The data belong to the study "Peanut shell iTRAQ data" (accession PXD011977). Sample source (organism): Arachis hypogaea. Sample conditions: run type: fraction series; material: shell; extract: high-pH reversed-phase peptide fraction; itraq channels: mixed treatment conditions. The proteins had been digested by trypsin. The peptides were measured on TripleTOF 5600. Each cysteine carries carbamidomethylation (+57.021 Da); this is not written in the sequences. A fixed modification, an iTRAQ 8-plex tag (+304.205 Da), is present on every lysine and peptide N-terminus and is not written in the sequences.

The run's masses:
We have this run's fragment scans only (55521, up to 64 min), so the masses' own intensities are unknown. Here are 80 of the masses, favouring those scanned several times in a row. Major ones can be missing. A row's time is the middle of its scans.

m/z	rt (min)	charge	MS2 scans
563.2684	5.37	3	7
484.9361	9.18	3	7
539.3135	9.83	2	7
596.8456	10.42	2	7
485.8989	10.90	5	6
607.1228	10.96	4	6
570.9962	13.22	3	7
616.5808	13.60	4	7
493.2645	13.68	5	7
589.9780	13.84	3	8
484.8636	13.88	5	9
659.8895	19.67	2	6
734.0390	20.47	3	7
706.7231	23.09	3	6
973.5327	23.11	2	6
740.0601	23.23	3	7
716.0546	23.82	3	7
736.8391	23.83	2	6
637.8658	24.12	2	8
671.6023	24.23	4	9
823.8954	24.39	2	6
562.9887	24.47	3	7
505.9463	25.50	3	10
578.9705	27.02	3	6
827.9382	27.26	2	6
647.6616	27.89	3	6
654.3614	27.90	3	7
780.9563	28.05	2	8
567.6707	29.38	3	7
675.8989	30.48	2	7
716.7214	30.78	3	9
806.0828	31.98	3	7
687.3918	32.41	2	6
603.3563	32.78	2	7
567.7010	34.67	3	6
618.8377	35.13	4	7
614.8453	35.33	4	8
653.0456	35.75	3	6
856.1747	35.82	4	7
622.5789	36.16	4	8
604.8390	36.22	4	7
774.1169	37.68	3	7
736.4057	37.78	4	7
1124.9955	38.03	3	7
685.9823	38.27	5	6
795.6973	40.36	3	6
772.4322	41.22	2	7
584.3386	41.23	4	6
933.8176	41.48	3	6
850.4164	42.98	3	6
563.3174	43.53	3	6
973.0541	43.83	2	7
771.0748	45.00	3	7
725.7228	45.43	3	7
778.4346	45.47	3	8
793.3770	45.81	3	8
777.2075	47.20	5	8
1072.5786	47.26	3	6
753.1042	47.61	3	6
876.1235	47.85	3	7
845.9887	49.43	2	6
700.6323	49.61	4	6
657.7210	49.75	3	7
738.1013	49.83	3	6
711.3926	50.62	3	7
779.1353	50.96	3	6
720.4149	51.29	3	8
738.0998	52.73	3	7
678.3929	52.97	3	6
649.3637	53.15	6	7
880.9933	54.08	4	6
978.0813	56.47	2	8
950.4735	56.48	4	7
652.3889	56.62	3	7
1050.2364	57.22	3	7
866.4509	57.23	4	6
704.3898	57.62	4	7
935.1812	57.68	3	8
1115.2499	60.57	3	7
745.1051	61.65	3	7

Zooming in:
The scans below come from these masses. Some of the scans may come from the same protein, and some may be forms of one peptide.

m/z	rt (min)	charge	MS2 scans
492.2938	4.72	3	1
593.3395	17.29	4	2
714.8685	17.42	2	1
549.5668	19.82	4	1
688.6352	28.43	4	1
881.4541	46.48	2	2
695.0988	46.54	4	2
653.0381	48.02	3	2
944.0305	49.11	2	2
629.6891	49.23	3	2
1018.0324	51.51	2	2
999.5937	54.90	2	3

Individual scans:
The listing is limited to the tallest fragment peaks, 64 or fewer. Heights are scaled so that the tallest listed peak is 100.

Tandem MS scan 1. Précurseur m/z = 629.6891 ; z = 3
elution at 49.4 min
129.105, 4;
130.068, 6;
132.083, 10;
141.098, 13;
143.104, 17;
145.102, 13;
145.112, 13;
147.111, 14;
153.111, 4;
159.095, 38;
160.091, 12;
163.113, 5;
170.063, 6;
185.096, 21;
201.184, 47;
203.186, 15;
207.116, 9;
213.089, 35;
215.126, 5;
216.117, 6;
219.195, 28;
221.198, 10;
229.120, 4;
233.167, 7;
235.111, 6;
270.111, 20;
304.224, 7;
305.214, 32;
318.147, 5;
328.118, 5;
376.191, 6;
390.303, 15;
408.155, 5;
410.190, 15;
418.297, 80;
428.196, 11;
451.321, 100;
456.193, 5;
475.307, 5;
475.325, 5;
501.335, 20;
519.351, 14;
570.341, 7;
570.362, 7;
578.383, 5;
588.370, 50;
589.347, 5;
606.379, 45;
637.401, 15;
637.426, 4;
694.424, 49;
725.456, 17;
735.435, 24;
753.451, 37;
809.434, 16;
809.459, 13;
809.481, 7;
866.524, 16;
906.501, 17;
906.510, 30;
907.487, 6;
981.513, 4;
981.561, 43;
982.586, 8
Possible peptides:
* ITSFLDPDGWK [confident, 99%]
From: lactoylglutathione lyase (Ahy_A01g000788, A0A445EL39)
Ion assignments: 451.321 (y1), 637.401 (y2), 694.424 (y3), 906.501 (y5), 418.297 (b1), 519.351 (b2), 606.379 (b3), 753.451 (b4), 866.524 (b5), 981.561 (b6), 501.335 (b2-H2O), 588.370 (b3-H2O), 735.435 (b4-H2O), 390.303 (a1), 578.383 (a3), 725.456 (a4), 213.089 (int DP), 229.120 (int LD), 270.111 (int PDG), 328.118 (int DPD), 376.191 (int FLD), 456.193 (int PDGW), 305.214 (tag ion)

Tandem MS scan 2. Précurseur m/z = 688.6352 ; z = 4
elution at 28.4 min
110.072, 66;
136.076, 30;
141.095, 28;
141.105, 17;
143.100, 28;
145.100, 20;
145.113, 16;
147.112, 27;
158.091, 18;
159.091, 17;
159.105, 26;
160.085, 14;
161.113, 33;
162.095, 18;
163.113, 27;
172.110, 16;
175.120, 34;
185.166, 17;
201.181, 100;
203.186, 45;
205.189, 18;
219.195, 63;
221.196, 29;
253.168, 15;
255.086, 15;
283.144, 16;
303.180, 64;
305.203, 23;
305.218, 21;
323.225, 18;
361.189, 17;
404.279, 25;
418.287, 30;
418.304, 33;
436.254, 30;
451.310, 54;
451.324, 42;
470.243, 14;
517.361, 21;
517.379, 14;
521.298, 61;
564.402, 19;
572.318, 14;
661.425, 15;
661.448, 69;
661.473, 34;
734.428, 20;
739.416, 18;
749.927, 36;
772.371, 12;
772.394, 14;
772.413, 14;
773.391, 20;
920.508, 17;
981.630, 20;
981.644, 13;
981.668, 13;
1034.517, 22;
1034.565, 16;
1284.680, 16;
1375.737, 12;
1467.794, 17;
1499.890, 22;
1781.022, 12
Possible peptides:
* LVSGGSDNHLVLVDLRPSGIDGAR [probable, 90%]
From: Serine hydroxymethyltransferase (Ahy_A10g051287, A0A445BCA2)
Ion assignments: 175.120 (y1), 303.180 (y3), 772.394 (y8), 521.298 (y10++), 734.428 (y14++), 418.304 (b1), 517.361 (b2), 661.425 (b4), 920.508 (b7), 1034.565 (b8), 1284.680 (b10), 158.091 (y1-NH3), 110.072 (imm. H), 305.218 (tag ion)

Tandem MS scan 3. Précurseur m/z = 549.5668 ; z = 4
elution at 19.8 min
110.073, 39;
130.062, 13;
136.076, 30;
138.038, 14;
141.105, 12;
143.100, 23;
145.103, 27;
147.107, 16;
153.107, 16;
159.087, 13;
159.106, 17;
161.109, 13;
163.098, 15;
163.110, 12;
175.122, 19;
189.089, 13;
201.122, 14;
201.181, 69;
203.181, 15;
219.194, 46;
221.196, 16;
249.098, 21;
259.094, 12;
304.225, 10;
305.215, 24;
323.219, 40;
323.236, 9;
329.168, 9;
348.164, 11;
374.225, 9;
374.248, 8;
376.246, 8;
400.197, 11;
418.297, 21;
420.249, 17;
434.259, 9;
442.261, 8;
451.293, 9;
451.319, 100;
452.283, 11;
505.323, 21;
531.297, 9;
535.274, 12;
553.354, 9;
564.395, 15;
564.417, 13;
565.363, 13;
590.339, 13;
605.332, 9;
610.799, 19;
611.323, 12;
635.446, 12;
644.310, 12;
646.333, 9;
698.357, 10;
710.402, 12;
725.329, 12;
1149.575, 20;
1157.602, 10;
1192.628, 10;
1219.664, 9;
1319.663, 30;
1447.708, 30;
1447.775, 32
Possible peptides:
* DDISREEAVQLALK [confident, 99%]
From: Proteasome alpha-type subunits domain-containing protein (Ahy_B02g061349, A0A445AKS9)
Ion assignments: 451.319 (y1), 564.395 (y2), 635.446 (y3), 535.274 (b2), 1149.575 (b7), 610.799 (b8++), 1319.663 (b9), 1447.708 (b10), 305.215 (tag ion)

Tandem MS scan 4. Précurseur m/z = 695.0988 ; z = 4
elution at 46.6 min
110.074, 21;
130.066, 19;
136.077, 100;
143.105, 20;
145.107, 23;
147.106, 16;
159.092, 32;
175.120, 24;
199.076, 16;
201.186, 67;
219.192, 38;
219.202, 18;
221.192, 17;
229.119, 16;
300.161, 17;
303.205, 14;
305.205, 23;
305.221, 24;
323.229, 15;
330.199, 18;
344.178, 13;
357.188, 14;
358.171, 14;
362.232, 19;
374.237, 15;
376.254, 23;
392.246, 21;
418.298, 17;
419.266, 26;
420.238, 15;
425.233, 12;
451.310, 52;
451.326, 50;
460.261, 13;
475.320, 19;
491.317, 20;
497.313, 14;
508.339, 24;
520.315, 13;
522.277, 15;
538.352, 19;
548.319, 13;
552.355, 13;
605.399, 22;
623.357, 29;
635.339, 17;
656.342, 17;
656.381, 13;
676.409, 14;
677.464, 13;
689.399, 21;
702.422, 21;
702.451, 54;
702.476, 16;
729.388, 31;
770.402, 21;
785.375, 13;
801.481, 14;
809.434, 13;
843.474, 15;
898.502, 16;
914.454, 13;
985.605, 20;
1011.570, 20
Possible peptides:
* NFGFQLYMSDPSGNYGGWK selected as M+1 [likely, 65%]
From: Proteasome alpha-type subunits domain-containing protein (Ahy_B02g061349, A0A445AKS9), if the peptide is right
Ion assignments: 451.326 (y1), 635.339 (y9++), 419.266 (b1), 623.357 (b3), 1011.570 (b6), 548.319 (b2-H2O), 136.077 (imm. Y), 159.092 (imm. W)

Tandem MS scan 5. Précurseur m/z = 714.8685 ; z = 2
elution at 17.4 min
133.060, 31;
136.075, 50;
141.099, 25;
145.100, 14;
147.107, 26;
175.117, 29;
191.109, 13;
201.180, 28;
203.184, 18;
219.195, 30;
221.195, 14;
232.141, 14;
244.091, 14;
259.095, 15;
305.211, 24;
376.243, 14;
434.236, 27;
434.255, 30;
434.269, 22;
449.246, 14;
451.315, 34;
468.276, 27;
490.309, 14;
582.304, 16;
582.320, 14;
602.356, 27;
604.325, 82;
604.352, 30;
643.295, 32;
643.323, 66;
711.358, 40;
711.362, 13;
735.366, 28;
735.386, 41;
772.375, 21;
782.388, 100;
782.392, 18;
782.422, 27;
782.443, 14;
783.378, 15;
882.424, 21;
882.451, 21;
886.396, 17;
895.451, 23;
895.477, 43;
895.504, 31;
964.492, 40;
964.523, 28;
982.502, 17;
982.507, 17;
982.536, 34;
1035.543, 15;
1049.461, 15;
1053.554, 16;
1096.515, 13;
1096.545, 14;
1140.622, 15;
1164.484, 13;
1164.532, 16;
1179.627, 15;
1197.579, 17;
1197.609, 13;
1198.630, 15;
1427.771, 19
Possible peptides:
* YNEALSASGVN [confident, 99%]
From: Prokaryotic-type class I peptide chain release factors domain-containing protein (Ahy_A04g017987, A0A445DCM6)
Ion assignments: 133.060 (y1), 468.276 (b1), 582.320 (b2), 711.362 (b3), 782.392 (b4), 895.477 (b5), 982.507 (b6), 1053.554 (b7), 1197.609 (b9), 964.492 (b6-H2O), 1035.543 (b7-H2O), 136.075 (imm. Y), 305.211 (tag ion)

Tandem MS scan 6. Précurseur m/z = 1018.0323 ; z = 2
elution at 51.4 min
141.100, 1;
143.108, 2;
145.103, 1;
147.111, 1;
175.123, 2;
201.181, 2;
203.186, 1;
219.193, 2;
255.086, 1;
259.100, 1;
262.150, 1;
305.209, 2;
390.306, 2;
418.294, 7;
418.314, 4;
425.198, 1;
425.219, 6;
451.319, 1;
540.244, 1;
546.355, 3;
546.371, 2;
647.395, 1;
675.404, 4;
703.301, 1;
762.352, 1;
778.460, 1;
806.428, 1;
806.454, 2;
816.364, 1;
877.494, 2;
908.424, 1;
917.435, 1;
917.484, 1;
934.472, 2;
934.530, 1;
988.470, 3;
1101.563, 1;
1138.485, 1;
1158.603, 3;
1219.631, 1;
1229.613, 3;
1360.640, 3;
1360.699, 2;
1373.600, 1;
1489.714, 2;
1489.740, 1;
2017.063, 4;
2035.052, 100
Possible peptides:
* LQEMAGLATLYDYSR [confident, 99%]
From: Carboxypeptidase (Ahy_A04g019925, A0A445DGQ5)
Ion assignments: 262.150 (y2), 425.219 (y3), 540.244 (y4), 703.301 (y5), 917.435 (y7), 988.470 (y8), 1101.563 (y9), 1229.613 (y11), 1360.640 (y12), 1489.714 (y13), 418.294 (b1), 546.355 (b2), 675.404 (b3), 806.428 (b4), 917.484 (b6-NH3), 390.306 (a1), 647.395 (a3), 2035.052 (precursor), 305.209 (tag ion)

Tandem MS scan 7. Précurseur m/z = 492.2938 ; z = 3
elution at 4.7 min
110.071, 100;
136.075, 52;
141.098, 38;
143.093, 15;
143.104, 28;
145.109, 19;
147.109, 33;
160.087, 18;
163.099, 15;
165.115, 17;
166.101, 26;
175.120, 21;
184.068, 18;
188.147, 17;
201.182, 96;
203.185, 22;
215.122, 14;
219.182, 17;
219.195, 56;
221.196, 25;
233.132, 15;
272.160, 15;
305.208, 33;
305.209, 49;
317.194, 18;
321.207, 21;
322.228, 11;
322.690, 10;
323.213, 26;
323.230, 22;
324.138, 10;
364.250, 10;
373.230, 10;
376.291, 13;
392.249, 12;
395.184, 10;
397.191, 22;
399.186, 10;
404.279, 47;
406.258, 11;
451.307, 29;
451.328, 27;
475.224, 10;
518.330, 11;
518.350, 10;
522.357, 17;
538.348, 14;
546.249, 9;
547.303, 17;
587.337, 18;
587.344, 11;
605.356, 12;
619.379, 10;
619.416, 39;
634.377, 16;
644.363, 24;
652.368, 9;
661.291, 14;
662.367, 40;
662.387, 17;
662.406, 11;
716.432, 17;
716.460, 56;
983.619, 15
Possible peptides:
* VNSGPPPAK [probable, 85%]
From: RRM domain-containing protein (Ahy_A02g005501, A0A445E6X1)
Ion assignments: 522.357 (y2), 619.416 (y3), 716.460 (y4), 404.279 (b1), 518.330 (b2), 605.356 (b3), 662.387 (b4), 587.344 (b3-H2O), 644.363 (b4-H2O), 376.291 (a1)

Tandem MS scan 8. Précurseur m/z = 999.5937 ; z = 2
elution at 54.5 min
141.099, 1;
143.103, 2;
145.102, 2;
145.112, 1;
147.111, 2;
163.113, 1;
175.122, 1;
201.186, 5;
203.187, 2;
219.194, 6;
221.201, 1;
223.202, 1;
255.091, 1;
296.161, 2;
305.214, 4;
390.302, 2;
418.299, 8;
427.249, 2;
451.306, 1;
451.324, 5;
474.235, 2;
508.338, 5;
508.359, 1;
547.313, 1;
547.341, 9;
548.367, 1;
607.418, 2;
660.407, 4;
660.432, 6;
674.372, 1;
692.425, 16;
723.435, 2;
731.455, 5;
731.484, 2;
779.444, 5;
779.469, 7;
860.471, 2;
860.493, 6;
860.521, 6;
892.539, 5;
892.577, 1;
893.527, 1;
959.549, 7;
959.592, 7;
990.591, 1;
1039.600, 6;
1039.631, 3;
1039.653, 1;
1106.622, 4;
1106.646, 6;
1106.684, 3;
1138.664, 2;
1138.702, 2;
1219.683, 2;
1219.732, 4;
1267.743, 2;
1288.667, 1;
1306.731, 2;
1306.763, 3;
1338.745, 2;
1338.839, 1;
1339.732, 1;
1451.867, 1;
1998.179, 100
Possible peptides:
* IELAEVFLSPSGK [confident, 99%]
From: Proteasome alpha-type subunits domain-containing protein (Ahy_B02g061349, A0A445AKS9)
Ion assignments: 451.324 (y1), 508.338 (y2), 692.425 (y4), 779.444 (y5), 892.539 (y6), 1039.600 (y7), 1138.664 (y8), 1267.743 (y9), 1338.745 (y10), 1451.867 (y11), 418.299 (b1), 547.341 (b2), 660.432 (b3), 731.455 (b4), 860.493 (b5), 1106.646 (b7), 1219.732 (b8), 1306.763 (b9), 390.302 (a1), 990.591 (precursor-H2O++), 1998.179 (precursor), 305.214 (tag ion)

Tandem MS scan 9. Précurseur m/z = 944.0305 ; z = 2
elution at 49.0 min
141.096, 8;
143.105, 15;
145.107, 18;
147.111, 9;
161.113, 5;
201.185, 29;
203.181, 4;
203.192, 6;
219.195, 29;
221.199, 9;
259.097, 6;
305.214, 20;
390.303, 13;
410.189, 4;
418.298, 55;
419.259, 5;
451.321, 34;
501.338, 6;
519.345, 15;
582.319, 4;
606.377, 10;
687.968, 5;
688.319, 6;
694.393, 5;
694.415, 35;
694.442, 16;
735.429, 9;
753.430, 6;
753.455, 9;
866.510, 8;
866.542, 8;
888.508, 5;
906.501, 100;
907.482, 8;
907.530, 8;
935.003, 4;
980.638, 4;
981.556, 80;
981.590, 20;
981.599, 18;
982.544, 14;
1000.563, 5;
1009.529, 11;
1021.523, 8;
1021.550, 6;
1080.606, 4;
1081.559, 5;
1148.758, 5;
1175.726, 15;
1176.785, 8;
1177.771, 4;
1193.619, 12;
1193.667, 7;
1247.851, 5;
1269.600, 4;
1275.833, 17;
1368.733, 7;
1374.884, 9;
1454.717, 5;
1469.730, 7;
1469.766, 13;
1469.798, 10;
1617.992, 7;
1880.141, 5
Same neutral mass as scan 1, at another charge and at about the same time. Recurring here: scan 1's b2, b3, b4, b5, b6, y1, y3 and y5.
Possible peptides:
* ITSFLDPDGWK [confident, 99%]
From: lactoylglutathione lyase (Ahy_A01g000788, A0A445EL39)
Ion assignments: 451.321 (y1), 694.415 (y3), 906.501 (y5), 1021.523 (y6), 1368.733 (y9), 1469.766 (y10), 418.298 (b1), 519.345 (b2), 606.377 (b3), 753.455 (b4), 866.542 (b5), 981.556 (b6), 1193.619 (b8), 501.338 (b2-H2O), 735.429 (b4-H2O), 390.303 (a1), 305.214 (tag ion)

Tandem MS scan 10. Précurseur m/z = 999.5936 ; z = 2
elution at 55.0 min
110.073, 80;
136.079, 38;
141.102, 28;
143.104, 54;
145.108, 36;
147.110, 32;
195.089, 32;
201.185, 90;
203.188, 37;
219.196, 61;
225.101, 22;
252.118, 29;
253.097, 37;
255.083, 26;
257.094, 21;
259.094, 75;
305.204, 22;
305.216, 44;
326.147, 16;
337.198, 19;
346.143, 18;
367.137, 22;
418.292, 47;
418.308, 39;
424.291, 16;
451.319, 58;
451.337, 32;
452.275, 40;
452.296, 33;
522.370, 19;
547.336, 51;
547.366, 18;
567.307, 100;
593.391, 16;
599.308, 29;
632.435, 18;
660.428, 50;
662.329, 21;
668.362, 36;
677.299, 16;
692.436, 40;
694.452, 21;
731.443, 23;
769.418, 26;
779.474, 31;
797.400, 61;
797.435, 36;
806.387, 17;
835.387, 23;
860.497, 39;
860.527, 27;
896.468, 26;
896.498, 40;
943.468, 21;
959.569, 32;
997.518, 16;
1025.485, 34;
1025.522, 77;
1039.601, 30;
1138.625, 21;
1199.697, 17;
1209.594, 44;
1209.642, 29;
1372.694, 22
The same precursor as scan 8 and at about the same time. Recurring here: scan 8's b1, b2, b3, b5, y1, y4 and y7.
Possible peptides:
* IELAEVFLSPSGK [confident, 99%]
From: Proteasome alpha-type subunits domain-containing protein (Ahy_B02g061349, A0A445AKS9)
Ion assignments: 451.319 (y1), 692.436 (y4), 1039.601 (y7), 418.292 (b1), 547.336 (b2), 660.428 (b3), 860.497 (b5), 959.569 (b6), 632.435 (a3)

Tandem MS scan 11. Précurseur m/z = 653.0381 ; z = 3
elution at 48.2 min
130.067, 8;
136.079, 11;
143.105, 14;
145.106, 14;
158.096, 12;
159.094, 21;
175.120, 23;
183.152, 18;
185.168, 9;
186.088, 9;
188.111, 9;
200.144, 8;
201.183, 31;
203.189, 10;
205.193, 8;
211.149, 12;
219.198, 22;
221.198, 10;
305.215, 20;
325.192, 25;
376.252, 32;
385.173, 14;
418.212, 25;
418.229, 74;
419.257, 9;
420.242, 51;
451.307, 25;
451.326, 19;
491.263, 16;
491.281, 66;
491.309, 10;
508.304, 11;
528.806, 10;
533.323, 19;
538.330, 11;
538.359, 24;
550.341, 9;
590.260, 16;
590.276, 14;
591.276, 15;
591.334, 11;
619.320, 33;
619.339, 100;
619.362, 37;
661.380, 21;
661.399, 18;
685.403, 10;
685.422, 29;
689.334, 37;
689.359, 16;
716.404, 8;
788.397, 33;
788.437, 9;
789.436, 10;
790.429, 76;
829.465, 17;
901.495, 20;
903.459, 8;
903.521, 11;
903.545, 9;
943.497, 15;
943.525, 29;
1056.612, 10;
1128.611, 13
Possible peptides:
* ADQPLNILVVGDWGR [confident, 99%]
From: Purple acid phosphatase (Ahy_B03g061944, A0A444ZSJ4)
Ion assignments: 175.120 (y1), 418.212 (y3), 590.276 (y5), 689.334 (y6), 788.397 (y7), 901.495 (y8), 1128.611 (y10), 376.252 (b1), 491.281 (b2), 619.339 (b3), 716.404 (b4), 829.465 (b5), 943.525 (b6), 1056.612 (b7), 158.096 (y1-NH3), 661.380 (y12-NH3++), 591.334 (a3), 159.094 (imm. W), 305.215 (tag ion)

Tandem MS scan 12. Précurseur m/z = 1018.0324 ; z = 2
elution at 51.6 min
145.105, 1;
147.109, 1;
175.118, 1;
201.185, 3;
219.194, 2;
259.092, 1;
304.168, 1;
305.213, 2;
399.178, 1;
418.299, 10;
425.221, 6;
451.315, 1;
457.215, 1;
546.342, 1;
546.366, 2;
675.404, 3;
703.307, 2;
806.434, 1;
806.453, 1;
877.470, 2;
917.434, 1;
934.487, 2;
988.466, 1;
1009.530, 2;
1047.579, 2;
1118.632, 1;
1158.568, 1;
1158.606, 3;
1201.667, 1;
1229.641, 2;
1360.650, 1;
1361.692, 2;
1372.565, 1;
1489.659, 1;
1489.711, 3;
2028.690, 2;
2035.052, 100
The same precursor as scan 6 and at about the same time. The peaks in common include scan 6's b3, b4, y3, y5, y7, y8, y12 and y13.
Possible peptides:
* LQEMAGLATLYDYSR [confident, 99%]
From: Carboxypeptidase (Ahy_A04g019925, A0A445DGQ5)
Ion assignments: 175.118 (y1), 425.221 (y3), 703.307 (y5), 917.434 (y7), 988.466 (y8), 1158.568 (y10), 1360.650 (y12), 1489.711 (y13), 418.299 (b1), 546.366 (b2), 675.404 (b3), 806.434 (b4), 877.470 (b5), 934.487 (b6), 1047.579 (b7), 1118.632 (b8), 1201.667 (b9-H2O), 1009.530 (precursor-NH3++), 2035.052 (precursor), 305.213 (tag ion)

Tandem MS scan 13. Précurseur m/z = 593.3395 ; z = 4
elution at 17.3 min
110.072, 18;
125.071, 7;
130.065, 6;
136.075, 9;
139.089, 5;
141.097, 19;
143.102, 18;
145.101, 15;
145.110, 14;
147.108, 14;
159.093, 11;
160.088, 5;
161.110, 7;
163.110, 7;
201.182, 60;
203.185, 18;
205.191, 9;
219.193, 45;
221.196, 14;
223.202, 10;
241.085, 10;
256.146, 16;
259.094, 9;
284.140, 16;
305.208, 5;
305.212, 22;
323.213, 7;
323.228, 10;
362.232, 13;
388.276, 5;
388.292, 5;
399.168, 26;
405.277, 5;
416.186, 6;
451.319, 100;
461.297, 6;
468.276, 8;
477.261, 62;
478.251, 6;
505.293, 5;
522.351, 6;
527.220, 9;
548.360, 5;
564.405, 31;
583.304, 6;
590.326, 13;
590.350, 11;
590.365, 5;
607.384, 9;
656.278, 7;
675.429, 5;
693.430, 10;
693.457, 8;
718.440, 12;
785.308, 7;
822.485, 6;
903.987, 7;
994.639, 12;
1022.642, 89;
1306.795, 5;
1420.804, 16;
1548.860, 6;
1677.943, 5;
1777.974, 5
Possible peptides:
* GDIKPWDQEELK [confident, 99%]
From: Purple acid phosphatase (Ahy_B03g061944, A0A444ZSJ4)
Ion assignments: 451.319 (y1), 564.405 (y2), 693.457 (y3), 822.485 (y4), 362.232 (b1), 477.261 (b2), 590.350 (b3), 1022.642 (b4), 1420.804 (b7), 1548.860 (b8), 903.987 (b10++), 675.429 (y3-H2O), 399.168 (int PWD), 785.308 (int PWDQEE), 159.093 (imm. W), 305.212 (tag ion)

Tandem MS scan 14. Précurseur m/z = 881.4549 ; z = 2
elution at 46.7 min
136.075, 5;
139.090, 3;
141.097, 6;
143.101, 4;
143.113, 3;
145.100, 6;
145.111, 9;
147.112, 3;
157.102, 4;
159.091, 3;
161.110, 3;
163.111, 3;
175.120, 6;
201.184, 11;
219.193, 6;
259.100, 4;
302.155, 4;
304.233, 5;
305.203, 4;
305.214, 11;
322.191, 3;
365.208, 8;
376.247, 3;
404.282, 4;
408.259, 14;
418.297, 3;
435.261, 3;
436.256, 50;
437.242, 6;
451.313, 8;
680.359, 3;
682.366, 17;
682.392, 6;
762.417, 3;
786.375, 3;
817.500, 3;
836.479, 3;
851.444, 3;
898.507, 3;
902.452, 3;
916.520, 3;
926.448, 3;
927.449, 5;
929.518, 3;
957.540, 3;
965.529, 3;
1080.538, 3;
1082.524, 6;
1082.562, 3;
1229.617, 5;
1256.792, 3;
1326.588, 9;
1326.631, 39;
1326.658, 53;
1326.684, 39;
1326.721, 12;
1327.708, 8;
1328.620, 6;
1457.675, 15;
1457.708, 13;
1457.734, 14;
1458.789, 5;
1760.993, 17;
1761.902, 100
Possible peptides:
* MPFGVEN[Deamidated]NVFFR [confident, 99%]
From: Sulfotransferase domain-containing protein (Ahy_B01g051477, A0A445ALX6)
Ion assignments: 175.120 (y1), 322.191 (y2), 682.366 (y5), 926.448 (y7), 1082.524 (y9), 1229.617 (y10), 1326.658 (y11), 436.256 (b1), 836.479 (b5), 965.529 (b6), 1080.538 (b7), 408.259 (a1), 1761.902 (precursor), 302.155 (int PFG), 305.214 (tag ion)

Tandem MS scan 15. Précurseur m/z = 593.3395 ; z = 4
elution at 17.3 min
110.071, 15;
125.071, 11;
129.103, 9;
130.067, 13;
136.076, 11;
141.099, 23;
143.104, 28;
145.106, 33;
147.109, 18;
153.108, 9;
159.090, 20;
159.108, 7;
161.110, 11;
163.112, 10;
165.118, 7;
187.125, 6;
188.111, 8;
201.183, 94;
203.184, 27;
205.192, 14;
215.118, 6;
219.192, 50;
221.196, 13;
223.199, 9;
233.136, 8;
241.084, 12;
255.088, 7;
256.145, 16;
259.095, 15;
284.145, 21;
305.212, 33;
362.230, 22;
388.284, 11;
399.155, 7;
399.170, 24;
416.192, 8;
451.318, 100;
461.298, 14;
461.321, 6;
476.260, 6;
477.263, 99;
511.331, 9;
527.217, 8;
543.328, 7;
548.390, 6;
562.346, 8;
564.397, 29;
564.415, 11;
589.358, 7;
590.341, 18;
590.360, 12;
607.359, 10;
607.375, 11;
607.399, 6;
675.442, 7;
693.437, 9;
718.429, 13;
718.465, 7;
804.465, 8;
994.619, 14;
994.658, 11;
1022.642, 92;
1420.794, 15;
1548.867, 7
The same precursor as scan 13 and at about the same time. Recurring here: that scan's b1, b2, b3, b4, b7, b8, y1 and y2.
Possible peptides:
* GDIKPWDQEELK [confident, 99%]
From: Purple acid phosphatase (Ahy_B03g061944, A0A444ZSJ4)
Ion assignments: 451.318 (y1), 564.397 (y2), 693.437 (y3), 362.230 (b1), 477.263 (b2), 590.341 (b3), 1022.642 (b4), 1420.794 (b7), 1548.867 (b8), 675.442 (y3-H2O), 804.465 (y4-H2O), 562.346 (a3), 527.217 (int PWDQ), 159.090 (imm. W), 305.212 (tag ion)

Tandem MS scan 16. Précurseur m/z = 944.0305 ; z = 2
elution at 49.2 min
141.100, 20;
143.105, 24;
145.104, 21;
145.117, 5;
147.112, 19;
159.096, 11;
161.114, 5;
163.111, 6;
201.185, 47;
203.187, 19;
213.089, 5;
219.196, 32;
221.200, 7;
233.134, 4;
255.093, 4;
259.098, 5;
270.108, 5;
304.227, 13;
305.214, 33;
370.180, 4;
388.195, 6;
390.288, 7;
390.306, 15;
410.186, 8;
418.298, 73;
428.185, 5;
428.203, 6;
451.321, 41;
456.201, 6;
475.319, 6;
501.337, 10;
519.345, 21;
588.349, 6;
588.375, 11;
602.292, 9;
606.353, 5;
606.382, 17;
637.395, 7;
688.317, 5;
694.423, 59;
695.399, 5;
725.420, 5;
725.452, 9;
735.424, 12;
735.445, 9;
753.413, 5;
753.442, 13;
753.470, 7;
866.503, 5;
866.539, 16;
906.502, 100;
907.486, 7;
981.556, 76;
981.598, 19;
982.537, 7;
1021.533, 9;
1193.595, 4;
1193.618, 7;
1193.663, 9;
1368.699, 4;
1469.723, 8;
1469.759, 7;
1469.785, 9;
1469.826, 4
The same precursor as scan 9 and at about the same time. Shared peaks include scan 9's b5, b6, b8, y1, y3, y5, y6 and y10.
Possible peptides:
* ITSFLDPDGWK [confident, 99%]
From: lactoylglutathione lyase (Ahy_A01g000788, A0A445EL39)
Ion assignments: 451.321 (y1), 637.395 (y2), 694.423 (y3), 906.502 (y5), 1021.533 (y6), 1368.699 (y9), 1469.759 (y10), 418.298 (b1), 519.345 (b2), 606.382 (b3), 753.442 (b4), 866.539 (b5), 981.556 (b6), 1193.618 (b8), 501.337 (b2-H2O), 588.375 (b3-H2O), 735.424 (b4-H2O), 390.306 (a1), 725.452 (a4), 213.089 (int DP), 270.108 (int PDG), 305.214 (tag ion)

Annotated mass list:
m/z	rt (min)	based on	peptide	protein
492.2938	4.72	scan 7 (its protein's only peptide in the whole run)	VNSGPPPAK	RRM domain-containing protein (A0A445E6X1) (rests on one peptide)
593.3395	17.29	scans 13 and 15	GDIKPWDQEELK	Purple acid phosphatase (A0A444ZSJ4)
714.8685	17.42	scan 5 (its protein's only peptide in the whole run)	YNEALSASGVN	Prokaryotic-type class I peptide chain release factors domain-containing protein (A0A445DCM6) (rests on one peptide)
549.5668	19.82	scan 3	DDISREEAVQLALK	Proteasome alpha-type subunits domain-containing protein (A0A445AKS9)
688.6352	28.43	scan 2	LVSGGSDNHLVLVDLRPSGIDGAR	Serine hydroxymethyltransferase (A0A445BCA2)
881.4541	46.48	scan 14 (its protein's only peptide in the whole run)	MPFGVEN[Deamidated]NVFFR	Sulfotransferase domain-containing protein (A0A445ALX6) (rests on one peptide)
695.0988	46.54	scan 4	NFGFQLYMSDPSGNYGGWK selected as M+1 (uncertain)	Proteasome alpha-type subunits domain-containing protein (A0A445AKS9), if the peptide is right
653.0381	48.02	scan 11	ADQPLNILVVGDWGR	Purple acid phosphatase (A0A444ZSJ4)
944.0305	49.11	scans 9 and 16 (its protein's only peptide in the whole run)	ITSFLDPDGWK	lactoylglutathione lyase (A0A445EL39) (rests on one peptide)
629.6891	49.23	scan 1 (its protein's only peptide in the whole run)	ITSFLDPDGWK	lactoylglutathione lyase (A0A445EL39) (rests on one peptide)
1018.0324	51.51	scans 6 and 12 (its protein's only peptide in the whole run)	LQEMAGLATLYDYSR	Carboxypeptidase (A0A445DGQ5) (rests on one peptide)
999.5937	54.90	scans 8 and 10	IELAEVFLSPSGK	Proteasome alpha-type subunits domain-containing protein (A0A445AKS9)

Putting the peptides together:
- Scans 3, 8 and 10: 2 peptides of Proteasome alpha-type subunits domain-containing protein (Ahy_B02g061349, A0A445AKS9). These scans cover residues 262-275 and 291-303 of its 331 residues. Scan 4 may belong here too.
- Scans 11, 13 and 15: 2 peptides of Purple acid phosphatase (Ahy_B03g061944, A0A444ZSJ4). These scans cover residues 52-66 and 291-302 of its 347 residues.